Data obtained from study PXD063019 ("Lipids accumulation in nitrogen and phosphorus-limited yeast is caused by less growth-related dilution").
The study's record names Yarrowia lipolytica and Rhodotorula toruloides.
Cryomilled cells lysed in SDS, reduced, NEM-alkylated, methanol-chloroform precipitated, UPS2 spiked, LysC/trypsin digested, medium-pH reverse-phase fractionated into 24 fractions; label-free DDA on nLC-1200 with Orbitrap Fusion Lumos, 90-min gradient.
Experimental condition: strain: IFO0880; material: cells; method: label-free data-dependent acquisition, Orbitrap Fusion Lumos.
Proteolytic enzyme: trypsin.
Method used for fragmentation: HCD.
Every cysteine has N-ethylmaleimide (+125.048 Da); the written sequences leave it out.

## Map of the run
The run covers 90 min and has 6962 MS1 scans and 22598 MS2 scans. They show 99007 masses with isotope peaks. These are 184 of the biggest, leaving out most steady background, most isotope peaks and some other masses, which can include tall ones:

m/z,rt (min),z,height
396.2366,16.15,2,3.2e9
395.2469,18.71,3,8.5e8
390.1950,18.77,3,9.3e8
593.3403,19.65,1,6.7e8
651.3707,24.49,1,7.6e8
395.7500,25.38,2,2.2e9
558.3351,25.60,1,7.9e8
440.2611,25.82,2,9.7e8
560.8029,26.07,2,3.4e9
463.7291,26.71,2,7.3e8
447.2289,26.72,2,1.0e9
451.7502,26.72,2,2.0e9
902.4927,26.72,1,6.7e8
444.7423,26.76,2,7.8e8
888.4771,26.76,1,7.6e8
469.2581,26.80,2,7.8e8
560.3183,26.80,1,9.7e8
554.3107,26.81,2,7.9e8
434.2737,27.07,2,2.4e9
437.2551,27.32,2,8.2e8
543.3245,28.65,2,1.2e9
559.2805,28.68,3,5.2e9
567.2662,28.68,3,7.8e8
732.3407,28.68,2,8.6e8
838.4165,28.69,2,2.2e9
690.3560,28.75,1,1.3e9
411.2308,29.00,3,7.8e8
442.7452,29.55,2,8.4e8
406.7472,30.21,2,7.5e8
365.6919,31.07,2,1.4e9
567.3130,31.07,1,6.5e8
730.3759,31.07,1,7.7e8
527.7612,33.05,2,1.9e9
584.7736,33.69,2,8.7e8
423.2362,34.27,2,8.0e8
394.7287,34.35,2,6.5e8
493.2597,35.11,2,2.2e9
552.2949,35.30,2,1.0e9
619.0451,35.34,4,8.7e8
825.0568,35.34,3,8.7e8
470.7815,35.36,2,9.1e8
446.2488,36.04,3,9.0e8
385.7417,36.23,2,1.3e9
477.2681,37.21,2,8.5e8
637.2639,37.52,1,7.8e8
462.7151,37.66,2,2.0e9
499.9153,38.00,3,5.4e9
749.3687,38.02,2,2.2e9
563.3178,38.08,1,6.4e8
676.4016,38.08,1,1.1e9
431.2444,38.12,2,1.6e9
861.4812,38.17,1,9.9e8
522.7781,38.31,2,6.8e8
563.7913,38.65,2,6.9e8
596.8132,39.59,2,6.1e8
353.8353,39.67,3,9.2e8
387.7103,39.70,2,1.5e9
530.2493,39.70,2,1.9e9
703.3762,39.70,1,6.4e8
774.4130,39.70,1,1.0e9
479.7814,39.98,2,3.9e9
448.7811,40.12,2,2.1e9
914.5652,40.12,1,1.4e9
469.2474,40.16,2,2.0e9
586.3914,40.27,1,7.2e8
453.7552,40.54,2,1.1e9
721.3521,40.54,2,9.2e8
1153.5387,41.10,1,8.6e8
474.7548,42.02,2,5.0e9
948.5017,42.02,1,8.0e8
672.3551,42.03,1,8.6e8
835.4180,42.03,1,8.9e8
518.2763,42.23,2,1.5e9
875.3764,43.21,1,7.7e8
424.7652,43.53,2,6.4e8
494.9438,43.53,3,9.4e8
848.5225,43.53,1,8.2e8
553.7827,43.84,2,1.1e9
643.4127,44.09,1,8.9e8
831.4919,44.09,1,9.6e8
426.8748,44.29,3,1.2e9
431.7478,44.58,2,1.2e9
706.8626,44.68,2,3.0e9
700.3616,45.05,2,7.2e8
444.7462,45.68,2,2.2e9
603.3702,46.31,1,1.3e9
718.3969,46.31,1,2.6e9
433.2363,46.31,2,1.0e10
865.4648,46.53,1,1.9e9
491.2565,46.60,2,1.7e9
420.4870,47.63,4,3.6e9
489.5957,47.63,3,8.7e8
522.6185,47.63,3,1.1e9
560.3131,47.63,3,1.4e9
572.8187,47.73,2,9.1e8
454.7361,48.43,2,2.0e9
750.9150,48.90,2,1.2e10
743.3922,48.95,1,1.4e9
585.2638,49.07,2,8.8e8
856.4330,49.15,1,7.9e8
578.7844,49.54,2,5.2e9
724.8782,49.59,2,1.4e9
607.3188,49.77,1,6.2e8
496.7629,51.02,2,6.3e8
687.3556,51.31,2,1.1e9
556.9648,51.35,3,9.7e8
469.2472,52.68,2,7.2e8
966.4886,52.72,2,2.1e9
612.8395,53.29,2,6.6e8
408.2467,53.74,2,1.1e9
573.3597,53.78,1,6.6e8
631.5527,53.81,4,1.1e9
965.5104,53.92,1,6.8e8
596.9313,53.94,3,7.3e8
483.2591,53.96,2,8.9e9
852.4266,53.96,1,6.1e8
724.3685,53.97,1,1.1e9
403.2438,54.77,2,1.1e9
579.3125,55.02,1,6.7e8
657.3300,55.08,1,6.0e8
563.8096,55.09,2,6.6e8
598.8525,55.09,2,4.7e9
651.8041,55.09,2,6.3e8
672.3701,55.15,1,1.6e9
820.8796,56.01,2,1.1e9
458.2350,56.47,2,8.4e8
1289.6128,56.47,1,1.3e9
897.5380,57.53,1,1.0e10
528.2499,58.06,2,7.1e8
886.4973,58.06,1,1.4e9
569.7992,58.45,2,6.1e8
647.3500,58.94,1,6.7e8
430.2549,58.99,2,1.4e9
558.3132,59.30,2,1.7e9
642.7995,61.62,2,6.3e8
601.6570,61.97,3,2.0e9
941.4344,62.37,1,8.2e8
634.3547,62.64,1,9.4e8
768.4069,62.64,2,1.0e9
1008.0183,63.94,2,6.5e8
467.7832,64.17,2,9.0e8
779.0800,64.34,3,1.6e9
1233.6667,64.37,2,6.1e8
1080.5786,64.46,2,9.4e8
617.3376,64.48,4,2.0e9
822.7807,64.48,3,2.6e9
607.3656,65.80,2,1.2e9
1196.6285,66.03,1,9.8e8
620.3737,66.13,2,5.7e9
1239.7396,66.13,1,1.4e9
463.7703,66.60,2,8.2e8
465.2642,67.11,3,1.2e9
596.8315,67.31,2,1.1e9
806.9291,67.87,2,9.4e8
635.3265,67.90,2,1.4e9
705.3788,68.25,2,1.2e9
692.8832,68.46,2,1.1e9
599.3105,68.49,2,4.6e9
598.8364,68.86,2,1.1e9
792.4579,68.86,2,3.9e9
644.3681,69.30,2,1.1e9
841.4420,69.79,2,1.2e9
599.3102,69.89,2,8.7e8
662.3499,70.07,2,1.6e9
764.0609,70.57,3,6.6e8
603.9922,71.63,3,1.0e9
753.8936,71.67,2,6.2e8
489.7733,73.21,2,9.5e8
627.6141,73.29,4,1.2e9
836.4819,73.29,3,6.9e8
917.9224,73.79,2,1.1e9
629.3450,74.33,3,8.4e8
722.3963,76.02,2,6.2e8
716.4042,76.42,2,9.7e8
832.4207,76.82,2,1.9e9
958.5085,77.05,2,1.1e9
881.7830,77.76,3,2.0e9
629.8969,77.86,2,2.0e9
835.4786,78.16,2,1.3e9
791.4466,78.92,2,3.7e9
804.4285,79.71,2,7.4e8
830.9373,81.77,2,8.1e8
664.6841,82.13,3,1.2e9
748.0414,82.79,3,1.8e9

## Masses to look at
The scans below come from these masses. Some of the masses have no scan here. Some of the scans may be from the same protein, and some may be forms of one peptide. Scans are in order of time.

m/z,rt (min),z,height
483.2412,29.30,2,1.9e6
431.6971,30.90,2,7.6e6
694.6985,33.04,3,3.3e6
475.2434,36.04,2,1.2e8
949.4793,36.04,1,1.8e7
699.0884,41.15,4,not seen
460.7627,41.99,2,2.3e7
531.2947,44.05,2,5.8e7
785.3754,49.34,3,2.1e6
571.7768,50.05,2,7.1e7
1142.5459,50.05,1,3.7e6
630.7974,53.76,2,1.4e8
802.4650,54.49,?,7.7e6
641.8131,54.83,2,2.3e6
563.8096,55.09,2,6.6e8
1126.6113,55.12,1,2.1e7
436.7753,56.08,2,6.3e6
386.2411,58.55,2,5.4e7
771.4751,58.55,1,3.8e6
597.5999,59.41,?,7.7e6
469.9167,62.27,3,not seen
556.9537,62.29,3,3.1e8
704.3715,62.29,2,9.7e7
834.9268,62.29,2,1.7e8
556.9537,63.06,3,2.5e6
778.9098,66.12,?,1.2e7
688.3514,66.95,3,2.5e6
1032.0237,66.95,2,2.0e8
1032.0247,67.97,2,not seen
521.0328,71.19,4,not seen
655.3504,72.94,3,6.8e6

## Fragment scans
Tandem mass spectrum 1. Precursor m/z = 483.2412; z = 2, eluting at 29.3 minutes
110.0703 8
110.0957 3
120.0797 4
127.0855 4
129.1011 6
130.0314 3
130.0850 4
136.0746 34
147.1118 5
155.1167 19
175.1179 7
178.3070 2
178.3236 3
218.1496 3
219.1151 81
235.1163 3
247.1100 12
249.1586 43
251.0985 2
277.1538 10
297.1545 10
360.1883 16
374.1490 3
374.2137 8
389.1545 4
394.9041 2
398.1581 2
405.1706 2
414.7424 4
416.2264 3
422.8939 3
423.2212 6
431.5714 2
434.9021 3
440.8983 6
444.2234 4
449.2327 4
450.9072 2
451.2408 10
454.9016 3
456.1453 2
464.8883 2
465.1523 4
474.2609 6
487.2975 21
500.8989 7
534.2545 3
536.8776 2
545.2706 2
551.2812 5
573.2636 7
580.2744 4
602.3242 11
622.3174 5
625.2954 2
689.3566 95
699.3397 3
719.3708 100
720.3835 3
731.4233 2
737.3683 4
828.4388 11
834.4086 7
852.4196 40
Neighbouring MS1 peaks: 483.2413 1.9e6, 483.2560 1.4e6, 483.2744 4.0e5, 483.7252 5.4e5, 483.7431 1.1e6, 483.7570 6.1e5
Annotated peaks:
m/z 120.0797: Imm-F
m/z 129.1011: y1-H2O
m/z 130.0850: y1-NH3
m/z 147.1118: y1
m/z 219.1151: a2
m/z 247.1100: b2
m/z 297.1545: int. PAQ
m/z 360.1883: y6^2
m/z 423.2212: y3
m/z 444.2234: int. PAQF
m/z 451.2408: p-CH4SO^2
m/z 534.2545: y4-NH3
m/z 551.2812: y4
m/z 573.2636: int. PAQFE
m/z 622.3174: y5
m/z 719.3708: y6
Peptide: M(+15.99)VPAQFEK 0.98
Protein: Ubiquitin-activating enzyme E1 1 (FGENESH: predicted gene_2.686, A0A0K3CEN8)
Looks chimeric with: IYSDIAQR, charge 2, m/z 483.26; its peaks: y1 175.1179, b2 277.1538, y3 374.2137, y4 487.2975, y5 602.3242, y6 689.3566, y7 852.4196

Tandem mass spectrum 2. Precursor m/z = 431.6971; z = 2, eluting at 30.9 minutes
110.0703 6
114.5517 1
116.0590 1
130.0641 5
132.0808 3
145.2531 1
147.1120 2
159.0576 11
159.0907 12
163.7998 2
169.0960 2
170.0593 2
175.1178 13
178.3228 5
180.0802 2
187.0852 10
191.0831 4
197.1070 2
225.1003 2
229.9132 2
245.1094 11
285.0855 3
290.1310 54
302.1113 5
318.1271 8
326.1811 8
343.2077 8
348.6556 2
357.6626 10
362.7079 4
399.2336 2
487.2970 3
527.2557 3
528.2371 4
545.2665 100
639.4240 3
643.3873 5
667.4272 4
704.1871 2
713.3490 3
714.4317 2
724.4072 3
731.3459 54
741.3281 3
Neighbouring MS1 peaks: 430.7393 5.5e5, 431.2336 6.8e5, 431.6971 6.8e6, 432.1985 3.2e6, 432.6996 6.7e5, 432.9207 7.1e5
Annotated peaks:
m/z 159.0907: Imm-W
m/z 169.0960: int. PA
m/z 175.1178: y1
m/z 290.1310: a2
m/z 302.1113: int. WD
m/z 318.1271: b2
m/z 326.1811: y3-NH3
m/z 343.2077: y3
m/z 357.6626: y6-NH3^2
m/z 527.2557: y5-H2O
m/z 528.2371: y5-NH3
m/z 545.2665: y5
m/z 731.3459: y6
Peptide: MWDSPAR 0.65; else none of these 0.35
Protein: Nup53/35/40-type RNA recognition motif-domain containing protein (AAT19DRAFT_12056, A0A2T0AF68), if the peptide is right

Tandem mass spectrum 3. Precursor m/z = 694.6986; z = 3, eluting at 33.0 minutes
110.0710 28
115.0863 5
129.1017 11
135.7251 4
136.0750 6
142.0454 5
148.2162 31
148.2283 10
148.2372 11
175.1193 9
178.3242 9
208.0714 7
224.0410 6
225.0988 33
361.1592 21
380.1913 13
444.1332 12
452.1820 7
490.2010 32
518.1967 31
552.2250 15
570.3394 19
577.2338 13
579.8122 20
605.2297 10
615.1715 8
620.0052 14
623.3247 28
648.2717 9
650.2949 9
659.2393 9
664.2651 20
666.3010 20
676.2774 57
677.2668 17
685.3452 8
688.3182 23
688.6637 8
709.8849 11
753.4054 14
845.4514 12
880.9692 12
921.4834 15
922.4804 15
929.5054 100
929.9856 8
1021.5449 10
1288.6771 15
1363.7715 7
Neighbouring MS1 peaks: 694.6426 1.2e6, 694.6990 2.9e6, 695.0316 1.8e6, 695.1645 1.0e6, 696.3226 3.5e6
Annotated peaks:
m/z 110.0710: Imm-H
m/z 175.1193: y1
m/z 225.0988: b2
m/z 570.3394: y5
m/z 620.0052: y19^3
m/z 709.8849: y14^2
m/z 753.4054: y15^2
m/z 845.4514: y17^2
m/z 880.9692: y18^2
m/z 921.4834: y8-NH3
m/z 922.4804: y8-NH3+i
m/z 929.5054: y19^2
Peptide: SHPAALSPASPAGRPDPVAQR 0.90
Protein: BY PROTMAP: gi|342320550|gb|EGU12490.1| Serine/threonine protein phosphatase PP2A-associated protein [Rhodotorula glutinis ATCC 204091] (FGENESH: predicted gene_7.88, A0A0K3CGX7)

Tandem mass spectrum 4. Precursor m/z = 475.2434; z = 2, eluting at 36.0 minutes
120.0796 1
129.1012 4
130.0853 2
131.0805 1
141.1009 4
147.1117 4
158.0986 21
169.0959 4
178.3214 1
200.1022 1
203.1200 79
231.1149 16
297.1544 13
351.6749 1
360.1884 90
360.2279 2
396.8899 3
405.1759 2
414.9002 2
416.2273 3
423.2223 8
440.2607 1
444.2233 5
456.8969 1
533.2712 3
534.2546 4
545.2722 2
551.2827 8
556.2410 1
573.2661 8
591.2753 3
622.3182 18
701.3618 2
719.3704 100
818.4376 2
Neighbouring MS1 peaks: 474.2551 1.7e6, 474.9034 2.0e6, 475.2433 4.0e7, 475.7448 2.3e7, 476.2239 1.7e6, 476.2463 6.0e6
Against scan 1, the neutral mass is about 16.00 Da lighter. The peaks in common include scan 1's y1, y3, y4, y5, y6 and y6^2. Shifted by that mass: that scan's b2 to 231.1149.
Annotated peaks:
m/z 120.0796: Imm-F
m/z 129.1012: y1-H2O
m/z 130.0853: y1-NH3
m/z 141.1009: int. PA-CO
m/z 147.1117: y1
m/z 169.0959: int. PA
m/z 200.1022: int. AQ
m/z 203.1200: a2
m/z 231.1149: b2
m/z 297.1544: int. PAQ
m/z 351.6749: y6-NH3^2
m/z 360.1884: y6^2
m/z 405.1759: int. QFE
m/z 423.2223: y3
m/z 444.2233: int. PAQF
m/z 533.2712: y4-H2O
m/z 534.2546: y4-NH3
m/z 551.2827: y4
m/z 573.2661: int. PAQFE
m/z 622.3182: y5
m/z 701.3618: y6-H2O
m/z 719.3704: y6
m/z 818.4376: y7
Peptide: MVPAQFEK 0.99
Protein: Ubiquitin-activating enzyme E1 1 (FGENESH: predicted gene_2.686, A0A0K3CEN8)

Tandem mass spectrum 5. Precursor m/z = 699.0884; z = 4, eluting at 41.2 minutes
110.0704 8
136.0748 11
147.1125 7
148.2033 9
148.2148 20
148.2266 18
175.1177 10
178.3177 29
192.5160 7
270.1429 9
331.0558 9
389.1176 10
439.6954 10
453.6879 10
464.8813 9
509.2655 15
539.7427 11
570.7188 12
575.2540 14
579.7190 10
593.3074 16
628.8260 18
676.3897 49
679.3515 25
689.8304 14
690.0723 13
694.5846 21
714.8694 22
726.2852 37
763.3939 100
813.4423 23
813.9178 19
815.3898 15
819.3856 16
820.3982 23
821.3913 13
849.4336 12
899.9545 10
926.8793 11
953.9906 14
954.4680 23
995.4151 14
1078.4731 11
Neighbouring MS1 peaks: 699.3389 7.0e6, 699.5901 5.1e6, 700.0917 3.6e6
Annotated peaks:
m/z 110.0704: Imm-H
m/z 175.1177: y1
m/z 270.1429: int. PTA
m/z 453.6879: b8-H2O^2
m/z 509.2655: y15^3
m/z 575.2540: b11-H2O^2
m/z 593.3074: y11^2
m/z 628.8260: y12^2
m/z 676.3897: y6
m/z 679.3515: y13^2
m/z 694.5846: p-H2O^4
m/z 714.8694: y14^2
m/z 726.2852: b6
m/z 763.3939: y15^2
m/z 813.4423: y7
m/z 813.9178: y16^2
m/z 849.4336: y17^2
m/z 899.9545: y18^2
m/z 995.4151: b9
m/z 1078.4731: b10-H2O
Peptide: (+42.01)-MEGHTQPTATATPATAGDSLHPHPVAR 0.90
Protein: BY PROTMAP: gi|472587334|gb|EMS24833.1| inorganic anion exchanger [Rhodosporidium toruloides NP11] gi|647401262|emb|CDR47390.1| RHTO0S14e02916g1_1 [Rhodosporidium toruloides] (FGENESH: predicted gene_2.620, A0A0K3CAL7)

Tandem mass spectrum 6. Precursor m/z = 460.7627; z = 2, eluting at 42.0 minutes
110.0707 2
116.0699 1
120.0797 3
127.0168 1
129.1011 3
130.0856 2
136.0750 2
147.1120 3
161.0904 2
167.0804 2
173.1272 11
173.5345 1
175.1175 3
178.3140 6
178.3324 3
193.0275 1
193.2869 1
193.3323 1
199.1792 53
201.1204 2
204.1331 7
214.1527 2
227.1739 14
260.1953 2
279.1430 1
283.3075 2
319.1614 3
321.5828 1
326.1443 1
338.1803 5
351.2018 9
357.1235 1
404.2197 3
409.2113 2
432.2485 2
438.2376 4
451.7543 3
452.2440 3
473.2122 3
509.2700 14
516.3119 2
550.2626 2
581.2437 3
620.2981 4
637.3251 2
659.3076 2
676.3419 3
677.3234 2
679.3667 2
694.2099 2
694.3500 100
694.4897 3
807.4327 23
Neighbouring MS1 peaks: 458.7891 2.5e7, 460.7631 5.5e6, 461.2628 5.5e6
Annotated peaks:
m/z 120.0797: Imm-F
m/z 129.1011: y1-H2O
m/z 130.0856: y1-NH3
m/z 147.1120: y1
m/z 199.1792: a2
m/z 204.1331: y2
m/z 227.1739: b2
m/z 351.2018: y3
m/z 404.2197: y8^2
m/z 451.7543: p-H2O^2
m/z 452.2440: y4
m/z 509.2700: y5
m/z 620.2981: y6-NH3
m/z 637.3251: y6
m/z 676.3419: y7-H2O
m/z 677.3234: y7-NH3
m/z 694.3500: y7
m/z 807.4327: y8
Peptide: LLGQGTFGK 0.99
Protein: Protein kinase-like domain-containing protein (FGENESH: predicted gene_8.143, A0A0K3CIG7)

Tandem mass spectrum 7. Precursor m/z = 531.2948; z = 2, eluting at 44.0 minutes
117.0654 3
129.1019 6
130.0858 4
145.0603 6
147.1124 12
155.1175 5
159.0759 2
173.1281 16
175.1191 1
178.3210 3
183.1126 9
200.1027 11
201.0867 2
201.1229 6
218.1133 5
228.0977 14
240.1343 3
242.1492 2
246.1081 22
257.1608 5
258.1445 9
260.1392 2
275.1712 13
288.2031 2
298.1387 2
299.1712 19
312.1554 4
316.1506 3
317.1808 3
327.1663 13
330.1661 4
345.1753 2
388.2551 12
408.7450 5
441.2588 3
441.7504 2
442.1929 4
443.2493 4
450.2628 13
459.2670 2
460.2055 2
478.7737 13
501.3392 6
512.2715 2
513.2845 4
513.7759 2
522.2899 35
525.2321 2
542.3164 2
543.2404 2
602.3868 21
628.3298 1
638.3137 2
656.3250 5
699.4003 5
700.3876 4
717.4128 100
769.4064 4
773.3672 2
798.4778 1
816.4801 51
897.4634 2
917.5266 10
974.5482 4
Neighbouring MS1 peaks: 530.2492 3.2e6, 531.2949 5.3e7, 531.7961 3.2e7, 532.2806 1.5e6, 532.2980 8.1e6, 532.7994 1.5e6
Annotated peaks:
m/z 117.0654: a2
m/z 129.1019: y1-H2O
m/z 130.0858: y1-NH3
m/z 145.0603: b2
m/z 147.1124: y1
m/z 159.0759: int. GT
m/z 173.1281: int. TV-CO
m/z 183.1126: int. TV-H2O
m/z 201.1229: int. TV
m/z 218.1133: a3
m/z 228.0977: b3-H2O
m/z 242.1492: int. LQ
m/z 246.1081: b3
m/z 257.1608: y2-H2O
m/z 258.1445: y2-NH3
m/z 275.1712: y2
m/z 298.1387: int. TVD-H2O
m/z 312.1554: int. DTL-H2O
m/z 316.1506: int. TVD
m/z 317.1808: a4
m/z 327.1663: b4-H2O
m/z 330.1661: int. DTL
m/z 345.1753: b4
m/z 388.2551: y3
m/z 408.7450: y7^2
m/z 442.1929: b5-H2O
m/z 443.2493: int. DTLL
m/z 450.2628: y8-H2O^2
m/z 459.2670: y8^2
m/z 460.2055: b5
m/z 478.7737: y9-H2O^2
m/z 501.3392: y4
m/z 522.2899: p-H2O^2
m/z 543.2404: b6-H2O
m/z 602.3868: y5
m/z 656.3250: b7-H2O
m/z 699.4003: y6-H2O
m/z 700.3876: y6-NH3
m/z 717.4128: y6
m/z 769.4064: b8-H2O
m/z 798.4778: y7-H2O
m/z 816.4801: y7
m/z 897.4634: b9-H2O
m/z 917.5266: y8
m/z 974.5482: y9
Peptide: SGTVDTLLQK 0.99
Protein: Small-subunit processome (AAT19DRAFT_14127, A0A2T0AAR3)

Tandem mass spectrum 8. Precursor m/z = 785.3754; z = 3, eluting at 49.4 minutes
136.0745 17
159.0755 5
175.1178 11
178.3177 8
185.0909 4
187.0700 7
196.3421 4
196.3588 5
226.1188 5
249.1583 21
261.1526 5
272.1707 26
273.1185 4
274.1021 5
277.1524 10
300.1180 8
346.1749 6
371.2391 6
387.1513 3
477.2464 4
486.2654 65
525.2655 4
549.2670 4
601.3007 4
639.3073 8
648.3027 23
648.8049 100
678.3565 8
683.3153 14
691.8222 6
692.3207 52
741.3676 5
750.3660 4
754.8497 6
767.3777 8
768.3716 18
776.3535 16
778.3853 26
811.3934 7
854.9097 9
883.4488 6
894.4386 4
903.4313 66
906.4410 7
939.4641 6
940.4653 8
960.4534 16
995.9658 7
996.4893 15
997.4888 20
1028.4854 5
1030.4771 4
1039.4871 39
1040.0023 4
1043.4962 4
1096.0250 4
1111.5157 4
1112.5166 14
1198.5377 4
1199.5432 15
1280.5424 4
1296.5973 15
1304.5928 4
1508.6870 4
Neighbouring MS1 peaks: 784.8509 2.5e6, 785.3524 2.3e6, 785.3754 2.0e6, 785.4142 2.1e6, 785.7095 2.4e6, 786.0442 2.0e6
Annotated peaks:
m/z 136.0745: Imm-Y
m/z 175.1178: y1
m/z 249.1583: a2
m/z 273.1185: int. SAN
m/z 277.1524: b2
m/z 346.1749: b3-H2O
m/z 549.2670: b5
m/z 754.8497: y14^2
m/z 778.3853: y7
m/z 811.3934: y15^2
m/z 854.9097: y16^2
m/z 894.4386: y17-H2O^2
m/z 903.4313: y17^2
m/z 906.4410: y8
m/z 960.4534: y18^2
m/z 995.9658: y19^2
m/z 1030.4771: y20-H2O^2
m/z 1039.4871: y20^2
m/z 1043.4962: y9
m/z 1096.0250: y21^2
m/z 1112.5166: y10-H2O
m/z 1199.5432: y11-H2O
m/z 1304.5928: y12
m/z 1508.6870: y14
Peptide: YLSANPSLGFSSSHQPGSAQYR 0.99
Protein: J domain-containing protein (AAT19DRAFT_11981, A0A2T0AEZ5)

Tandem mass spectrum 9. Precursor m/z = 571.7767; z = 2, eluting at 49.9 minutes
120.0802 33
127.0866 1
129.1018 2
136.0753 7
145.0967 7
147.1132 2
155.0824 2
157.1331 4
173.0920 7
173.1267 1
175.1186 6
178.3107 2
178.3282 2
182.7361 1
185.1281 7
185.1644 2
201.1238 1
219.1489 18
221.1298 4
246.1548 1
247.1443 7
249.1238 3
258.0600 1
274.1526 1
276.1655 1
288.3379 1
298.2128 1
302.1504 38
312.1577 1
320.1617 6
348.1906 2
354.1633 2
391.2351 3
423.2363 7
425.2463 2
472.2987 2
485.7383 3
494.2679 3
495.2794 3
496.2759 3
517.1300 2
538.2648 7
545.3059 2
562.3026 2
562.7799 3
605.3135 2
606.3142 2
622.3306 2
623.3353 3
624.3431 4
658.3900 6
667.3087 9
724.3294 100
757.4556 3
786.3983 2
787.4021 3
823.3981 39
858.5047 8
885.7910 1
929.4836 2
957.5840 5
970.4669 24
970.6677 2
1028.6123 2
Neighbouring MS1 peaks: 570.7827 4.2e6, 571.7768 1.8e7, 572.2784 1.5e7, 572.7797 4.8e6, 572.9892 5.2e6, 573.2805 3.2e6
Annotated peaks:
m/z 120.0802: Imm-F
m/z 145.0967: a2
m/z 155.0824: b2-H2O
m/z 173.0920: b2
m/z 175.1186: y1
m/z 219.1489: int. FV-CO
m/z 221.1298: int. TF-CO
m/z 247.1443: int. FV
m/z 249.1238: int. TF
m/z 276.1655: y2
m/z 302.1504: b3-H2O
m/z 320.1617: b3
m/z 348.1906: int. TFV
m/z 423.2363: y3
m/z 485.7383: y8^2
m/z 538.2648: y4
m/z 562.7799: p-H2O^2
m/z 667.3087: y5
m/z 724.3294: y6
m/z 823.3981: y7
m/z 970.4669: y8
Peptide: ATFVGEDFTR 0.99
Protein: Ribosome biogenesis protein NSA2 homolog (Rt10032_c04g1974, A0A511KC60)

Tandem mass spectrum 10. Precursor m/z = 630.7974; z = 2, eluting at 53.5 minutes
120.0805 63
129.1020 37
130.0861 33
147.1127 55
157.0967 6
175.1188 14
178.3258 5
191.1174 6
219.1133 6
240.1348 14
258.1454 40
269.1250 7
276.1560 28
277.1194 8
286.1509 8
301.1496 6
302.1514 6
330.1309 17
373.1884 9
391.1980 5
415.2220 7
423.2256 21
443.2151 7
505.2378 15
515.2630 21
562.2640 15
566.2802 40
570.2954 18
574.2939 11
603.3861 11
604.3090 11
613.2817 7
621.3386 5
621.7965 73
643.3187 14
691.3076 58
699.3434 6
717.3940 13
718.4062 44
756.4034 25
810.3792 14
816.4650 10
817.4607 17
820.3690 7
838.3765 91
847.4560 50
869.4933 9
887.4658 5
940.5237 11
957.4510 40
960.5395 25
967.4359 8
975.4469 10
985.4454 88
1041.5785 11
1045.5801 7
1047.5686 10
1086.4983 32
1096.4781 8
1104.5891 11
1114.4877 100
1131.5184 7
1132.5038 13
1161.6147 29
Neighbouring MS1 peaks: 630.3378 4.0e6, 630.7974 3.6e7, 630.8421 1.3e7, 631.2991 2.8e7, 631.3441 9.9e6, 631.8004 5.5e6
Annotated peaks:
m/z 120.0805: Imm-F
m/z 129.1020: y1-H2O
m/z 130.0861: y1-NH3
m/z 147.1127: y1
m/z 258.1454: y2-H2O
m/z 269.1250: b2-NH3
m/z 276.1560: y2
m/z 277.1194: int. FE
m/z 286.1509: b2
m/z 423.2256: y3
m/z 562.2640: b4
m/z 566.2802: y8^2
m/z 570.2954: y4
m/z 621.7965: p-H2O^2
m/z 691.3076: b5
m/z 699.3434: y5
m/z 810.3792: a6
m/z 820.3690: b6-H2O
m/z 838.3765: b6
m/z 957.4510: a7
m/z 967.4359: b7-H2O
m/z 975.4469: y7
m/z 985.4454: b7
m/z 1086.4983: a8
m/z 1096.4781: b8-H2O
m/z 1114.4877: b8
Peptide: ERFEEFFEK 0.99
Protein: Ubiquitin-activating enzyme E1 1 (FGENESH: predicted gene_2.686, A0A0K3CEN8)

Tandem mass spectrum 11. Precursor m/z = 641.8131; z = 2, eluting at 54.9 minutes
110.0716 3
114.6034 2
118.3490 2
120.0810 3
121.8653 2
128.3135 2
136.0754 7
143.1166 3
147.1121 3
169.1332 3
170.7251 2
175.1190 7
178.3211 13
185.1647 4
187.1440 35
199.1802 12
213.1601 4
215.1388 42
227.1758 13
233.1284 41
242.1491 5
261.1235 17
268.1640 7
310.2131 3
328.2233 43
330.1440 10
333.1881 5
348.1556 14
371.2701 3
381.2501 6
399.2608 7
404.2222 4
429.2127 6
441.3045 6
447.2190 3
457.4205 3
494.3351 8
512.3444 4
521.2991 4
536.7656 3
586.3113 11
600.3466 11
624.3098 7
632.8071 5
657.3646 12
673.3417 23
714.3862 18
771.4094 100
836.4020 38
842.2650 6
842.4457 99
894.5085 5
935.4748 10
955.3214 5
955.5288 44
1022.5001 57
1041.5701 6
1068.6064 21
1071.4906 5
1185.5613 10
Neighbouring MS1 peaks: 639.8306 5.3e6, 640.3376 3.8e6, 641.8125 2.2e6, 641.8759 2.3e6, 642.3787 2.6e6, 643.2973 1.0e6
Annotated peaks:
m/z 136.0754: Imm-Y
m/z 175.1190: y1
m/z 233.1284: a2
m/z 261.1235: b2
m/z 330.1440: b3-H2O
m/z 348.1556: b3
m/z 429.2127: b4-H2O
m/z 447.2190: b4
m/z 586.3113: y4
m/z 632.8071: p-H2O^2
m/z 673.3417: y5
m/z 836.4020: y6
m/z 935.4748: y7
m/z 1022.5001: y8
m/z 1185.5613: y9
Peptide: PYSVYSPWQR 0.99
Protein: RHTO0S19e02850g1_1 (RHTO0S_19e02850g, A0A061BH70)

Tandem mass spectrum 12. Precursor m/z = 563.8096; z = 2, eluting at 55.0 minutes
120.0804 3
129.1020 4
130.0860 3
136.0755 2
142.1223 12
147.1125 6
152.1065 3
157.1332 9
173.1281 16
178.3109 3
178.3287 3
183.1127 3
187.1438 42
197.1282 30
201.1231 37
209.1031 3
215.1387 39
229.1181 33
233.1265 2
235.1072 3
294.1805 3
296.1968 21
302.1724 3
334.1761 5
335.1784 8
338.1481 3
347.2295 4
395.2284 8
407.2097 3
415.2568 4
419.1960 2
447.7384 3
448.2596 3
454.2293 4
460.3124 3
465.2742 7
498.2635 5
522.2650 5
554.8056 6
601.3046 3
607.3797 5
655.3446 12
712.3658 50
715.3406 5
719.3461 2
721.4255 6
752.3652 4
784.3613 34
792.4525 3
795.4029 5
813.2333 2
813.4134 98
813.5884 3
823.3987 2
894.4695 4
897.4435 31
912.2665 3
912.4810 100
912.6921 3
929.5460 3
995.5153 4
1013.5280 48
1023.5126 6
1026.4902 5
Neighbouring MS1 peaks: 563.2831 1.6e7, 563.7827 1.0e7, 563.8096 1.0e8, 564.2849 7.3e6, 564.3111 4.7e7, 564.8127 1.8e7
Annotated peaks:
m/z 120.0804: Imm-F
m/z 129.1020: y1-H2O
m/z 130.0860: y1-NH3
m/z 136.0755: Imm-Y
m/z 147.1125: y1
m/z 173.1281: int. TV-CO
m/z 183.1127: int. TV-H2O
m/z 187.1438: a2
m/z 197.1282: b2-H2O
m/z 201.1231: int. TV
m/z 215.1387: b2
m/z 294.1805: y2
m/z 296.1968: b3-H2O
m/z 302.1724: int. TVT
m/z 395.2284: y3
m/z 407.2097: y7^2
m/z 415.2568: b4
m/z 447.7384: y8-H2O^2
m/z 498.2635: y9-H2O^2
m/z 554.8056: p-H2O^2
m/z 655.3446: y5
m/z 712.3658: y6
m/z 795.4029: y7-H2O
m/z 813.4134: y7
m/z 894.4695: y8-H2O
m/z 912.4810: y8
m/z 995.5153: y9-H2O
m/z 1013.5280: y9
Peptide: ITVTGPYTFK 0.99
Protein: Ubiquitin-activating enzyme E1 1 (FGENESH: predicted gene_2.686, A0A0K3CEN8)

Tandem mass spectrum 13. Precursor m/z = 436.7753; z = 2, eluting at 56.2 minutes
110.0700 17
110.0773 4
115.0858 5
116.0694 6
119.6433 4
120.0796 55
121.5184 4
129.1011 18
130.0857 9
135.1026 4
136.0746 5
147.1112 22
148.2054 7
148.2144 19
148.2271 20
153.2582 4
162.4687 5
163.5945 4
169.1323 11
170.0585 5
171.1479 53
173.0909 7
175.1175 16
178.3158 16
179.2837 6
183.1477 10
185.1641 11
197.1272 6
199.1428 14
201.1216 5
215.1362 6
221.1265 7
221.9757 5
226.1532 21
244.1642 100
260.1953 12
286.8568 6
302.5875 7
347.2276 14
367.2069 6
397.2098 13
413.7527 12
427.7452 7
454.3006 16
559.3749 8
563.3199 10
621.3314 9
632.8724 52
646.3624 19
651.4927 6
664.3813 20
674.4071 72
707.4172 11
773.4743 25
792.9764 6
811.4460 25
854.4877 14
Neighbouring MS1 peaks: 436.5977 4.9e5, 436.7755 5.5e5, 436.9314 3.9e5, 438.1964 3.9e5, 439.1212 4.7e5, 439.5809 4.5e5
Annotated peaks:
m/z 129.1011: y1-H2O
m/z 130.0857: y1-NH3
m/z 147.1112: y1
m/z 171.1479: a2
m/z 199.1428: b2
m/z 215.1362: y4-NH3^2
m/z 260.1953: y2
m/z 347.2276: y3
m/z 559.3749: y5
m/z 674.4071: y6
m/z 773.4743: y7
Peptide: VVDLVSLK 0.95
Protein: Nitrogen permease regulator 3 (RHTO0S_15e05248g, A0A061BLV8)

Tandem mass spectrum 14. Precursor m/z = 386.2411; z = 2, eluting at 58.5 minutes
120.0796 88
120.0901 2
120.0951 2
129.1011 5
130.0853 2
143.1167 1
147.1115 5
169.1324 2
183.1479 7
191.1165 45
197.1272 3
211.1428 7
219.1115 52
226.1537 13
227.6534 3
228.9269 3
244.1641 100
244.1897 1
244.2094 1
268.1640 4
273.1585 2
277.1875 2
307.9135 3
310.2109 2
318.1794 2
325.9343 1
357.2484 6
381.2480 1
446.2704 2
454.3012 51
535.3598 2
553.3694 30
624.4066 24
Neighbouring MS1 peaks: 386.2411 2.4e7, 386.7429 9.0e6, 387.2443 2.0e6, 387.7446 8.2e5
Annotated peaks:
m/z 120.0796: Imm-F
m/z 129.1011: y1-H2O
m/z 130.0853: y1-NH3
m/z 147.1115: y1
m/z 169.1324: int. VP-CO
m/z 183.1479: int. PL-CO
m/z 191.1165: a2
m/z 197.1272: int. VP
m/z 211.1428: int. PL
m/z 219.1115: b2
m/z 226.1537: y2-H2O
m/z 227.6534: y4^2
m/z 244.1641: y2
m/z 268.1640: int. AVP
m/z 277.1875: y5^2
m/z 310.2109: int. VPL
m/z 318.1794: b3
m/z 357.2484: y3
m/z 381.2480: int. AVPL
m/z 454.3012: y4
m/z 553.3694: y5
m/z 624.4066: y6
Peptide: FAVPLPK 0.99
Protein: Ribosome biogenesis protein NSA2 homolog (Rt10032_c04g1974, A0A511KC60)

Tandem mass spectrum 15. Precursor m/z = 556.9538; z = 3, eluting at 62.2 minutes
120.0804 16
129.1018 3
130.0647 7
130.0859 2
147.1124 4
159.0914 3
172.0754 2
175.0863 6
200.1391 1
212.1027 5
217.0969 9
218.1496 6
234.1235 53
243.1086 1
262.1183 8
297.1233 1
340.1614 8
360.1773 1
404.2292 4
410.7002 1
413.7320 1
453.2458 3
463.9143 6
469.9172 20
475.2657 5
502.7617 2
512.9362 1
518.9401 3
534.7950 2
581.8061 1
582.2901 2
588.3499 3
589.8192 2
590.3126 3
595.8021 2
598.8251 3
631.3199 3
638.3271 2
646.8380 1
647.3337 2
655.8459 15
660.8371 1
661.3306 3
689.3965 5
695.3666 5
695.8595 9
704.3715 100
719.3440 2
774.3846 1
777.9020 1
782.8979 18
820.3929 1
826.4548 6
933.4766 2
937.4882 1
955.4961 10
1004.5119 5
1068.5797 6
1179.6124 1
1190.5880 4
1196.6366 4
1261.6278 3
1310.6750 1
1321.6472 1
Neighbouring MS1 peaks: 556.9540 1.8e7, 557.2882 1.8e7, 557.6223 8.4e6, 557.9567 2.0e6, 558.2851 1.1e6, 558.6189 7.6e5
Annotated peaks:
m/z 120.0804: Imm-F
m/z 129.1018: y1-H2O
m/z 130.0859: y1-NH3
m/z 147.1124: y1
m/z 159.0914: Imm-W
m/z 200.1391: y2-H2O
m/z 212.1027: int. PN
m/z 218.1496: y2
m/z 234.1235: a2
m/z 243.1086: int. NQ
m/z 262.1183: b2
m/z 340.1614: int. PNQ
m/z 404.2292: y3
m/z 413.7320: y7^2
m/z 453.2458: int. PNQI
m/z 469.9172: y12^3
m/z 475.2657: y4
m/z 518.9401: y13^3
m/z 534.7950: y9^2
m/z 582.2901: int. PNQIE
m/z 588.3499: y5
m/z 589.8192: y10-H2O^2
m/z 590.3126: y10-NH3^2
m/z 598.8251: y10^2
m/z 646.8380: y11-H2O^2
m/z 647.3337: y11-NH3^2
m/z 655.8459: y11^2
m/z 689.3965: y6
m/z 695.3666: y12-H2O^2
m/z 695.8595: y12-NH3^2
m/z 704.3715: y12^2
m/z 719.3440: int. PNQIEH
m/z 777.9020: y13^2
m/z 826.4548: y7
m/z 937.4882: y8-H2O
m/z 955.4961: y8
m/z 1068.5797: y9
m/z 1179.6124: y10-NH3
m/z 1196.6366: y10
m/z 1310.6750: y11
Peptide: NFPNQIEHTIAWAK 0.99
Protein: Ubiquitin-activating enzyme E1 1 (FGENESH: predicted gene_2.686, A0A0K3CEN8)

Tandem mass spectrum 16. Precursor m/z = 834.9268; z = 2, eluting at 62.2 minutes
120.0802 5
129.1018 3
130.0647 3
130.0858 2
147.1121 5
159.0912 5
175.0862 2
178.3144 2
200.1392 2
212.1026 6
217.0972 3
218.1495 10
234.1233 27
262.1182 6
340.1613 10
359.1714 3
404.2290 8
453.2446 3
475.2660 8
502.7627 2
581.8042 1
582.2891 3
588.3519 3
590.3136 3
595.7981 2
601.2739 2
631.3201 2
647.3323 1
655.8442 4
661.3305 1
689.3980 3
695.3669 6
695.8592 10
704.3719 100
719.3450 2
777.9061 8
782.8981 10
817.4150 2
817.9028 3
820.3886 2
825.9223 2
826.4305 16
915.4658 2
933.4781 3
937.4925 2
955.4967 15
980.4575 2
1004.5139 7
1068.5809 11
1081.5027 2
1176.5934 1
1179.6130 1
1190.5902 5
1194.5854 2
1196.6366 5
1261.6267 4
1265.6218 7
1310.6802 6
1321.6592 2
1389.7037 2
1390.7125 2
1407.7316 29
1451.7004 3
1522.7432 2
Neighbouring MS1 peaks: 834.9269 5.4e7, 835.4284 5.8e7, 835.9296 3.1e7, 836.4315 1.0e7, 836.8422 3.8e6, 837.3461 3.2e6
The same neutral mass as scan 15, at another charge and at about the same time. The peaks in common include that scan's y6, y8, y9, y10, y11, y11^2, y12^2 and y13^2.
Annotated peaks:
m/z 120.0802: Imm-F
m/z 129.1018: y1-H2O
m/z 130.0858: y1-NH3
m/z 147.1121: y1
m/z 159.0912: Imm-W
m/z 200.1392: y2-H2O
m/z 212.1026: int. PN
m/z 218.1495: y2
m/z 234.1233: a2
m/z 262.1182: b2
m/z 340.1613: int. PNQ
m/z 359.1714: b3
m/z 404.2290: y3
m/z 453.2446: int. PNQI
m/z 475.2660: y4
m/z 582.2891: int. PNQIE
m/z 588.3519: y5
m/z 590.3136: y10-NH3^2
m/z 601.2739: b5
m/z 647.3323: y11-NH3^2
m/z 655.8442: y11^2
m/z 689.3980: y6
m/z 695.3669: y12-H2O^2
m/z 695.8592: y12-NH3^2
m/z 704.3719: y12^2
m/z 719.3450: int. PNQIEH
m/z 777.9061: y13^2
m/z 825.9223: p-H2O^2
m/z 937.4925: y8-H2O
m/z 955.4967: y8
m/z 980.4575: b8
m/z 1068.5809: y9
m/z 1081.5027: b9
m/z 1179.6130: y10-NH3
m/z 1194.5854: b10
m/z 1196.6366: y10
m/z 1265.6218: b11
m/z 1310.6802: y11
m/z 1390.7125: y12-NH3
m/z 1407.7316: y12
m/z 1451.7004: b12
m/z 1522.7432: b13
Peptide: NFPNQIEHTIAWAK 0.99
Protein: Ubiquitin-activating enzyme E1 1 (FGENESH: predicted gene_2.686, A0A0K3CEN8)

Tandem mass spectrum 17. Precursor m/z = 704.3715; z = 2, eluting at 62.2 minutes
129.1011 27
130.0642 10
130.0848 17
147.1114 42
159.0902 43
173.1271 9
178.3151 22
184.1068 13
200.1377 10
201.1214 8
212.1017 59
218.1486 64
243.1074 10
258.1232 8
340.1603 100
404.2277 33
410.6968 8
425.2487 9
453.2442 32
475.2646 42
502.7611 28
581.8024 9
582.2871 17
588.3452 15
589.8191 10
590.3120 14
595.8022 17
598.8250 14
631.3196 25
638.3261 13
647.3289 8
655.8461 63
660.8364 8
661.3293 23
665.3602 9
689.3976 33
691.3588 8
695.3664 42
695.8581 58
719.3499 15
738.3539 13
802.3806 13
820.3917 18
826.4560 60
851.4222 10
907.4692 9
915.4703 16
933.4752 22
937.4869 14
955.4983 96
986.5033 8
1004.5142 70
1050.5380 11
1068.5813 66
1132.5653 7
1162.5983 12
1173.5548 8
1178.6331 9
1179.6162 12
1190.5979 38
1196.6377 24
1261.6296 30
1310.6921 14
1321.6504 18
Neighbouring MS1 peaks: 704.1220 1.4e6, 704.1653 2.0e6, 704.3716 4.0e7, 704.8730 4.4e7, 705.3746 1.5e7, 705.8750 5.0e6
Compared with scan 16, this peptide measures about 261.11 Da lighter. The two peak together, so the shorter may have broken off the longer in the ion source. Shared peaks include that scan's y4, y5, y6, y8, y9, y10, y11 and y11^2. Moved by the same mass: that scan's b5 to 340.1603 (b3 here), b8 to 719.3499 (b6 here), b9 to 820.3917 (b7 here), b10 to 933.4752 (b8 here), b11 to 1004.5142 (b9 here).
Annotated peaks:
m/z 129.1011: y1-H2O
m/z 130.0848: y1-NH3
m/z 147.1114: y1
m/z 159.0902: Imm-W
m/z 184.1068: a2
m/z 200.1377: y2-H2O
m/z 201.1214: y2-NH3
m/z 212.1017: b2
m/z 218.1486: y2
m/z 243.1074: int. NQ
m/z 258.1232: int. AW
m/z 340.1603: b3
m/z 404.2277: y3
m/z 410.6968: b7^2
m/z 425.2487: a4
m/z 453.2442: b4
m/z 475.2646: y4
m/z 502.7611: b9^2
m/z 582.2871: b5
m/z 588.3452: y5
m/z 589.8191: y10-H2O^2
m/z 590.3120: y10-NH3^2
m/z 595.8022: b10^2
m/z 598.8250: y10^2
m/z 631.3196: b11^2
m/z 647.3289: y11-NH3^2
m/z 655.8461: y11^2
m/z 689.3976: y6
m/z 695.3664: p-H2O^2
m/z 695.8581: p-NH3^2
m/z 719.3499: b6
m/z 802.3806: b7-H2O
m/z 820.3917: b7
m/z 826.4560: y7
m/z 915.4703: b8-H2O
m/z 933.4752: b8
m/z 937.4869: y8-H2O
m/z 955.4983: y8
m/z 986.5033: b9-H2O
m/z 1004.5142: b9
m/z 1068.5813: y9
m/z 1162.5983: a10
m/z 1173.5548: b10-NH3
m/z 1178.6331: y10-H2O
m/z 1179.6162: y10-NH3
m/z 1190.5979: b10
m/z 1196.6377: y10
m/z 1261.6296: b11
m/z 1310.6921: y11
Peptide: PNQIEHTIAWAK 0.99
Protein: Ubiquitin-activating enzyme E1 1 (FGENESH: predicted gene_2.686, A0A0K3CEN8)

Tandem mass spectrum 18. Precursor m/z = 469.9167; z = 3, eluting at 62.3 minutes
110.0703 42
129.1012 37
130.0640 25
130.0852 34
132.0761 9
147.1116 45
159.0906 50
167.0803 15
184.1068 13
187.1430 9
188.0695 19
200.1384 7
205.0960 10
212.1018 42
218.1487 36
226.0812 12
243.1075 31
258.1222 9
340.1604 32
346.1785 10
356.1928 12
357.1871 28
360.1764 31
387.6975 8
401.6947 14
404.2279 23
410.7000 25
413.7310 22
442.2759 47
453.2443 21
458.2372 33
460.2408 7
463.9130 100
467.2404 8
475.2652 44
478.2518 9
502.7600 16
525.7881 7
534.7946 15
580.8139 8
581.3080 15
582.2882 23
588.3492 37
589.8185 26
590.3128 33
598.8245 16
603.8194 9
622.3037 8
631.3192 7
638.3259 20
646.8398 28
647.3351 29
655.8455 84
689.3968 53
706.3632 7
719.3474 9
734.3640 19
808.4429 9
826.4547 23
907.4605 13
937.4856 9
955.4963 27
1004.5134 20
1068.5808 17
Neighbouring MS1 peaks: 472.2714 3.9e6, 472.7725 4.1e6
The same neutral mass as scan 17, in a different charge state and at about the same time. The peaks in common include scan 17's y4, y5, y6, y7, y8, y9, y10^2 and y11^2.
Annotated peaks:
m/z 110.0703: Imm-H
m/z 129.1012: y1-H2O
m/z 130.0852: y1-NH3
m/z 147.1116: y1
m/z 159.0906: Imm-W
m/z 184.1068: a2
m/z 200.1384: y2-H2O
m/z 212.1018: b2
m/z 218.1487: y2
m/z 243.1075: int. NQ
m/z 258.1222: int. AW
m/z 340.1604: b3
m/z 356.1928: int. NQI
m/z 360.1764: b6^2
m/z 401.6947: b7-H2O^2
m/z 404.2279: y3
m/z 410.7000: b7^2
m/z 413.7310: y7^2
m/z 453.2443: b4
m/z 458.2372: y4-NH3
m/z 463.9130: p-H2O^3
m/z 467.2404: b8^2
m/z 475.2652: y4
m/z 478.2518: y8^2
m/z 502.7600: b9^2
m/z 525.7881: y9-H2O^2
m/z 534.7946: y9^2
m/z 582.2882: b5
m/z 588.3492: y5
m/z 589.8185: y10-H2O^2
m/z 590.3128: y10-NH3^2
m/z 598.8245: y10^2
m/z 631.3192: b11^2
m/z 646.8398: y11-H2O^2
m/z 647.3351: y11-NH3^2
m/z 655.8455: y11^2
m/z 689.3968: y6
m/z 719.3474: b6
m/z 808.4429: y7-H2O
m/z 826.4547: y7
m/z 937.4856: y8-H2O
m/z 955.4963: y8
m/z 1004.5134: b9
m/z 1068.5808: y9
Peptide: PNQIEHTIAWAK 0.99
Protein: Ubiquitin-activating enzyme E1 1 (FGENESH: predicted gene_2.686, A0A0K3CEN8)

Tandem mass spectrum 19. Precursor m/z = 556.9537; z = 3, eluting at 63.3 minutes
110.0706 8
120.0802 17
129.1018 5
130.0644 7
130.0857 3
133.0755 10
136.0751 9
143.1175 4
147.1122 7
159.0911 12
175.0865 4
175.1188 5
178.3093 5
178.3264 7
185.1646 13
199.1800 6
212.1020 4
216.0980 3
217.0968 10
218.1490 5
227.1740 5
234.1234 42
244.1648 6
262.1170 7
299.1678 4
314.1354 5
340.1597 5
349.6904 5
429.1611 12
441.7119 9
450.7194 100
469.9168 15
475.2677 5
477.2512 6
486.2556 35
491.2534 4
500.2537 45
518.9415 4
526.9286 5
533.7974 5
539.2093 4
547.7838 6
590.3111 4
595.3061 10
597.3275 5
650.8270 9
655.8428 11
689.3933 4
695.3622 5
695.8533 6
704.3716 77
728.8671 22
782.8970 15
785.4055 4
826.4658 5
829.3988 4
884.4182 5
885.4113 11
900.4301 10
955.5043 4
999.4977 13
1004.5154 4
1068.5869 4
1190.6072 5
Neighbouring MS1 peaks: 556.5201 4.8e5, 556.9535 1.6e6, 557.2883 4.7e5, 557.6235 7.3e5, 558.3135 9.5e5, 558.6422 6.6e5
Same neutral mass as scan 16, in a different charge state. Recurring here: scan 16's y1, y2, y4, y6, y8, y9, y11^2 and y12^2.
Annotated peaks:
m/z 110.0706: Imm-H
m/z 120.0802: Imm-F
m/z 129.1018: y1-H2O
m/z 130.0857: y1-NH3
m/z 147.1122: y1
m/z 159.0911: Imm-W
m/z 218.1490: y2
m/z 234.1234: a2
m/z 262.1170: b2
m/z 340.1597: int. PNQ
m/z 469.9168: y12^3
m/z 475.2677: y4
m/z 518.9415: y13^3
m/z 590.3111: y10-NH3^2
m/z 655.8428: y11^2
m/z 689.3933: y6
m/z 695.3622: y12-H2O^2
m/z 695.8533: y12-NH3^2
m/z 704.3716: y12^2
m/z 826.4658: y7
m/z 955.5043: y8
m/z 1068.5869: y9
Peptide: NFPNQIEHTIAWAK 0.99
Protein: Ubiquitin-activating enzyme E1 1 (FGENESH: predicted gene_2.686, A0A0K3CEN8)

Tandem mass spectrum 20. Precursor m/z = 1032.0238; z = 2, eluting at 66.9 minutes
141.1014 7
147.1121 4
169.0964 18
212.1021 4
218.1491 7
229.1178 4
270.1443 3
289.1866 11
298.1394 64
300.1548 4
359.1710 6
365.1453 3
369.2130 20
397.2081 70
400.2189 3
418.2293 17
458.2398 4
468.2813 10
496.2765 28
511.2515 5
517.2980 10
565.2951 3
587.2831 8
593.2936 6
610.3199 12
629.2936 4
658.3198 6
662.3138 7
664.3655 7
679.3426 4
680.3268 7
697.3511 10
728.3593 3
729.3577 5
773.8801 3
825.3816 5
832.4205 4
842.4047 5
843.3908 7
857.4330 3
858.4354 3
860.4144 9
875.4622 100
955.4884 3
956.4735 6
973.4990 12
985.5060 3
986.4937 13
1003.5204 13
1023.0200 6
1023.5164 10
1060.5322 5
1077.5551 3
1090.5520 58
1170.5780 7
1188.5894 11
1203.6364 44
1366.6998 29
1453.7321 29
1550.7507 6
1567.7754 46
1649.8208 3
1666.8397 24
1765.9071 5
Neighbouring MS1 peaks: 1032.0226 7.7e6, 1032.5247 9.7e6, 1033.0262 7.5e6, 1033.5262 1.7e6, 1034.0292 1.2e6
Annotated peaks:
m/z 141.1014: a2
m/z 147.1121: y1
m/z 169.0964: b2
m/z 212.1021: int. PN
m/z 218.1491: y2
m/z 229.1178: int. EV
m/z 270.1443: a3
m/z 289.1866: y3
m/z 298.1394: b3
m/z 300.1548: int. AEV
m/z 359.1710: int. PNF
m/z 365.1453: int. NSY
m/z 369.2130: a4
m/z 397.2081: b4
m/z 400.2189: y4-H2O
m/z 418.2293: y4
m/z 458.2398: int. PNFV
m/z 468.2813: a5
m/z 496.2765: b5
m/z 517.2980: y5
m/z 587.2831: int. PNFVE
m/z 593.2936: b6-NH3
m/z 610.3199: b6
m/z 658.3198: int. PNFVEA
m/z 664.3655: y6
m/z 679.3426: b7-H2O
m/z 680.3268: b7-NH3
m/z 697.3511: b7
m/z 832.4205: a8
m/z 842.4047: b8-H2O
m/z 843.3908: b8-NH3
m/z 858.4354: y8-NH3
m/z 860.4144: b8
m/z 875.4622: y8
m/z 955.4884: b9-H2O
m/z 956.4735: b9-NH3
m/z 973.4990: b9
m/z 985.5060: y9-H2O
m/z 986.4937: y9-NH3
m/z 1003.5204: y9
m/z 1023.0200: p-H2O^2
m/z 1023.5164: p-NH3^2
m/z 1060.5322: b10
m/z 1090.5520: y10
m/z 1170.5780: b11-H2O
m/z 1188.5894: b11
m/z 1203.6364: y11
m/z 1366.6998: y12
m/z 1453.7321: y13
m/z 1550.7507: y14-NH3
m/z 1567.7754: y14
m/z 1649.8208: y15-NH3
m/z 1666.8397: y15
m/z 1765.9071: y16
Peptide: PAEVVNSYLSQPNFVEAAK 0.99
Protein: Ubiquitin-activating enzyme E1 1 (FGENESH: predicted gene_2.686, A0A0K3CEN8)

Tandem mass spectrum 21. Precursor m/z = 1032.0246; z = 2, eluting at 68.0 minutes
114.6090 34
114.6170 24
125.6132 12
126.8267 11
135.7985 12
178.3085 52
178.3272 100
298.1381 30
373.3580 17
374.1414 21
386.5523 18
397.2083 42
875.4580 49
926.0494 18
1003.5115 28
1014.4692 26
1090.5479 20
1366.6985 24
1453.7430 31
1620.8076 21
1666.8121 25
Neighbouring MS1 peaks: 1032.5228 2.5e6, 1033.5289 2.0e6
Same precursor as scan 20. Recurring here: scan 20's b3, b4, y8, y9, y10, y12, y13 and y15.
Annotated peaks:
m/z 298.1381: b3
m/z 397.2083: b4
m/z 875.4580: y8
m/z 1003.5115: y9
m/z 1090.5479: y10
m/z 1366.6985: y12
m/z 1453.7430: y13
m/z 1666.8121: y15
Peptide: PAEVVNSYLSQPNFVEAAK 0.90
Protein: Ubiquitin-activating enzyme E1 1 (FGENESH: predicted gene_2.686, A0A0K3CEN8)

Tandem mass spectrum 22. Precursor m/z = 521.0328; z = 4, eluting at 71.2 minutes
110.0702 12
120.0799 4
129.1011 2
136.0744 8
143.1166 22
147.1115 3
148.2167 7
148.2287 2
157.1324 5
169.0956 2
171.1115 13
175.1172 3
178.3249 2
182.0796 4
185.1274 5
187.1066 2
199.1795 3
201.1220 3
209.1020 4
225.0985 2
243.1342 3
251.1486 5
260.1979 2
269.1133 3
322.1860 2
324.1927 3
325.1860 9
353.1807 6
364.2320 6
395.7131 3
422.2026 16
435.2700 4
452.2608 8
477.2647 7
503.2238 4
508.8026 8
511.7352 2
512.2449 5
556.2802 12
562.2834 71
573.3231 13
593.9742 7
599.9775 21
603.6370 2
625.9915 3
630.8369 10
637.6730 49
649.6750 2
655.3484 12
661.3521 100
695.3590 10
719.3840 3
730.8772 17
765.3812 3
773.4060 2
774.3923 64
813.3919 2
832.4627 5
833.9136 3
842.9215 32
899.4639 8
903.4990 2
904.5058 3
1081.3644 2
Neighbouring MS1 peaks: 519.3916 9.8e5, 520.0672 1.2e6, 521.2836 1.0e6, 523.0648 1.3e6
Annotated peaks:
m/z 110.0702: Imm-H
m/z 120.0799: Imm-F
m/z 143.1166: a2
m/z 157.1324: int. AL-CO
m/z 171.1115: b2
m/z 175.1172: y1
m/z 185.1274: int. AL
m/z 201.1220: int. LS
m/z 225.0985: int. HS
m/z 243.1342: int. EL
m/z 251.1486: int. LH
m/z 364.2320: int. LLH
m/z 435.2700: int. ALLH
m/z 452.2608: y7^2
m/z 508.8026: y8^2
m/z 562.2834: y14^3
m/z 573.3231: y9^2
m/z 599.9775: y15^3
m/z 630.8369: y10^2
m/z 637.6730: y16^3
m/z 661.3521: y17^3
m/z 695.3590: y11^2
m/z 730.8772: y12^2
m/z 765.3812: y13-H2O^2
m/z 773.4060: y6-NH3
m/z 774.3923: y13^2
m/z 833.9136: y14-H2O^2
m/z 842.9215: y14^2
m/z 899.4639: y15^2
Peptide: VALLHSAEDELLSFRQPR 0.99
Protein: Alpha/Beta hydrolase fold (AAT19DRAFT_11711, A0A2S9ZWC8)

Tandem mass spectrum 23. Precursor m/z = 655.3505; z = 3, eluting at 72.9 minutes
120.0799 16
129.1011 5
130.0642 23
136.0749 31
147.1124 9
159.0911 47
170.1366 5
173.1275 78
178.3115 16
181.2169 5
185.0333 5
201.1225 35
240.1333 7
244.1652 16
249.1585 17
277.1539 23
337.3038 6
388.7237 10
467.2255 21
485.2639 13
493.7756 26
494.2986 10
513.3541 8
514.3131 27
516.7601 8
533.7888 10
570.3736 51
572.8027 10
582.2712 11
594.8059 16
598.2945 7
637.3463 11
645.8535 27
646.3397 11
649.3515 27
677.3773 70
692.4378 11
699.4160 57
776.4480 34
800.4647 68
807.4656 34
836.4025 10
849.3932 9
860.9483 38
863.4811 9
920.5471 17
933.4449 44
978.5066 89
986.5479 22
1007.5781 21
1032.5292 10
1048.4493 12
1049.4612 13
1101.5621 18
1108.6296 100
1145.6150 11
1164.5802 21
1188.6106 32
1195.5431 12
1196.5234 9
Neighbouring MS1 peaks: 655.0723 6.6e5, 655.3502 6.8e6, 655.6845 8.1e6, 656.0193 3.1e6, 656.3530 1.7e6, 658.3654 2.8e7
Annotated peaks:
m/z 120.0799: Imm-F
m/z 129.1011: y1-H2O
m/z 136.0749: Imm-Y
m/z 147.1124: y1
m/z 159.0911: Imm-W
m/z 244.1652: y2
m/z 388.7237: b6^2
m/z 485.2639: y8-NH3^2
m/z 493.7756: y8^2
m/z 513.3541: y4
m/z 514.3131: b4
m/z 570.3736: y5
m/z 594.8059: y10^2
m/z 649.3515: p-H2O^3
m/z 677.3773: b5
m/z 699.4160: y6
m/z 776.4480: b6
m/z 800.4647: y7
m/z 860.9483: b14^2
m/z 863.4811: b7
m/z 978.5066: b8
m/z 986.5479: y8
m/z 1101.5621: y9
m/z 1164.5802: b9
m/z 1188.6106: y10
Peptide: RLPFYVSDWTEGLRPK 0.99
Protein: BY PROTMAP: gi|472587334|gb|EMS24833.1| inorganic anion exchanger [Rhodosporidium toruloides NP11] gi|647401262|emb|CDR47390.1| RHTO0S14e02916g1_1 [Rhodosporidium toruloides] (FGENESH: predicted gene_2.620, A0A0K3CAL7)

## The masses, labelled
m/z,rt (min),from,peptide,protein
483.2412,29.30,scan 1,M(+15.99)VPAQFEK,Ubiquitin-activating enzyme E1 1 (A0A0K3CEN8)
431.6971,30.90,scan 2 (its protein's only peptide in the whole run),MWDSPAR (uncertain),"Nup53/35/40-type RNA recognition motif-domain containing protein (A0A2T0AF68), if the peptide is right (rests on one peptide)"
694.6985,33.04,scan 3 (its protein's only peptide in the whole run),SHPAALSPASPAGRPDPVAQR,BY PROTMAP: gi|342320550|gb|EGU12490.1| Serine/threonine protein phosphatase PP2A-associated protein [Rhodotorula glutinis ATCC 204091] (A0A0K3CGX7) (rests on one peptide)
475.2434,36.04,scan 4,MVPAQFEK,Ubiquitin-activating enzyme E1 1 (A0A0K3CEN8)
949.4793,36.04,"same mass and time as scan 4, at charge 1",MVPAQFEK,Ubiquitin-activating enzyme E1 1 (A0A0K3CEN8)
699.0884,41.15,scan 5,(+42.01)-MEGHTQPTATATPATAGDSLHPHPVAR,BY PROTMAP: gi|472587334|gb|EMS24833.1| inorganic anion exchanger [Rhodosporidium toruloides NP11] gi|647401262|emb|CDR47390.1| RHTO0S14e02916g1_1 [Rhodosporidium toruloides] (A0A0K3CAL7)
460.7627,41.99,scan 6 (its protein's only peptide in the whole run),LLGQGTFGK,Protein kinase-like domain-containing protein (A0A0K3CIG7) (rests on one peptide)
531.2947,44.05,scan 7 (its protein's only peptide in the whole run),SGTVDTLLQK,Small-subunit processome (A0A2T0AAR3) (rests on one peptide)
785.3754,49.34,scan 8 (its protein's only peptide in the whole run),YLSANPSLGFSSSHQPGSAQYR,J domain-containing protein (A0A2T0AEZ5) (rests on one peptide)
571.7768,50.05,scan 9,ATFVGEDFTR,Ribosome biogenesis protein NSA2 homolog (A0A511KC60)
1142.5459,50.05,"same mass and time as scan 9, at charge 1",ATFVGEDFTR,Ribosome biogenesis protein NSA2 homolog (A0A511KC60)
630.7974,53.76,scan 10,ERFEEFFEK,Ubiquitin-activating enzyme E1 1 (A0A0K3CEN8)
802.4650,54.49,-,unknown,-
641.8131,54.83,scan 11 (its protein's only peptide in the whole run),PYSVYSPWQR,RHTO0S19e02850g1_1 (A0A061BH70) (rests on one peptide)
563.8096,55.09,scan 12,ITVTGPYTFK,Ubiquitin-activating enzyme E1 1 (A0A0K3CEN8)
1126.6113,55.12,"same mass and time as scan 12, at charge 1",ITVTGPYTFK,Ubiquitin-activating enzyme E1 1 (A0A0K3CEN8)
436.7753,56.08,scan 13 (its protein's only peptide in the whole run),VVDLVSLK,Nitrogen permease regulator 3 (A0A061BLV8) (rests on one peptide)
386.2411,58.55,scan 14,FAVPLPK,Ribosome biogenesis protein NSA2 homolog (A0A511KC60)
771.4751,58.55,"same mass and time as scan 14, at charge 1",FAVPLPK,Ribosome biogenesis protein NSA2 homolog (A0A511KC60)
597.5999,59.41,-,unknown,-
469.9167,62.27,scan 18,PNQIEHTIAWAK,Ubiquitin-activating enzyme E1 1 (A0A0K3CEN8)
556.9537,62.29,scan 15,NFPNQIEHTIAWAK,Ubiquitin-activating enzyme E1 1 (A0A0K3CEN8)
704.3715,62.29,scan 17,PNQIEHTIAWAK,Ubiquitin-activating enzyme E1 1 (A0A0K3CEN8)
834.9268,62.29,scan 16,NFPNQIEHTIAWAK,Ubiquitin-activating enzyme E1 1 (A0A0K3CEN8)
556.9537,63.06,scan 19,NFPNQIEHTIAWAK,Ubiquitin-activating enzyme E1 1 (A0A0K3CEN8)
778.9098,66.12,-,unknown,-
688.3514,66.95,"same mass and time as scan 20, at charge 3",PAEVVNSYLSQPNFVEAAK,Ubiquitin-activating enzyme E1 1 (A0A0K3CEN8)
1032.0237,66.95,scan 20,PAEVVNSYLSQPNFVEAAK,Ubiquitin-activating enzyme E1 1 (A0A0K3CEN8)
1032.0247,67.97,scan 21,PAEVVNSYLSQPNFVEAAK,Ubiquitin-activating enzyme E1 1 (A0A0K3CEN8)
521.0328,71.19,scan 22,VALLHSAEDELLSFRQPR,Alpha/Beta hydrolase fold (A0A2S9ZWC8)
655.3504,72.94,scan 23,RLPFYVSDWTEGLRPK,BY PROTMAP: gi|472587334|gb|EMS24833.1| inorganic anion exchanger [Rhodosporidium toruloides NP11] gi|647401262|emb|CDR47390.1| RHTO0S14e02916g1_1 [Rhodosporidium toruloides] (A0A0K3CAL7)

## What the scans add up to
- Scans 1, 4, 10, 12, 15, 16, 17, 18, 19, 20 and 21: 6 peptides of Ubiquitin-activating enzyme E1 1 (FGENESH: predicted gene_2.686, A0A0K3CEN8). These scans cover residues 233-242, 601-642 and 810-817 of its 1023 residues.
- Scans 5 and 23: 2 peptides of BY PROTMAP: gi|472587334|gb|EMS24833.1| inorganic anion exchanger [Rhodosporidium toruloides NP11] gi|647401262|emb|CDR47390.1| RHTO0S14e02916g1_1 [Rhodosporidium toruloides] (FGENESH: predicted gene_2.620, A0A0K3CAL7). These scans cover residues 1-27 and 104-119 of its 703 residues.
- Scans 9 and 14: 2 peptides of Ribosome biogenesis protein NSA2 homolog (Rt10032_c04g1974, A0A511KC60). These scans cover residues 120-126 and 156-165 of its 263 residues.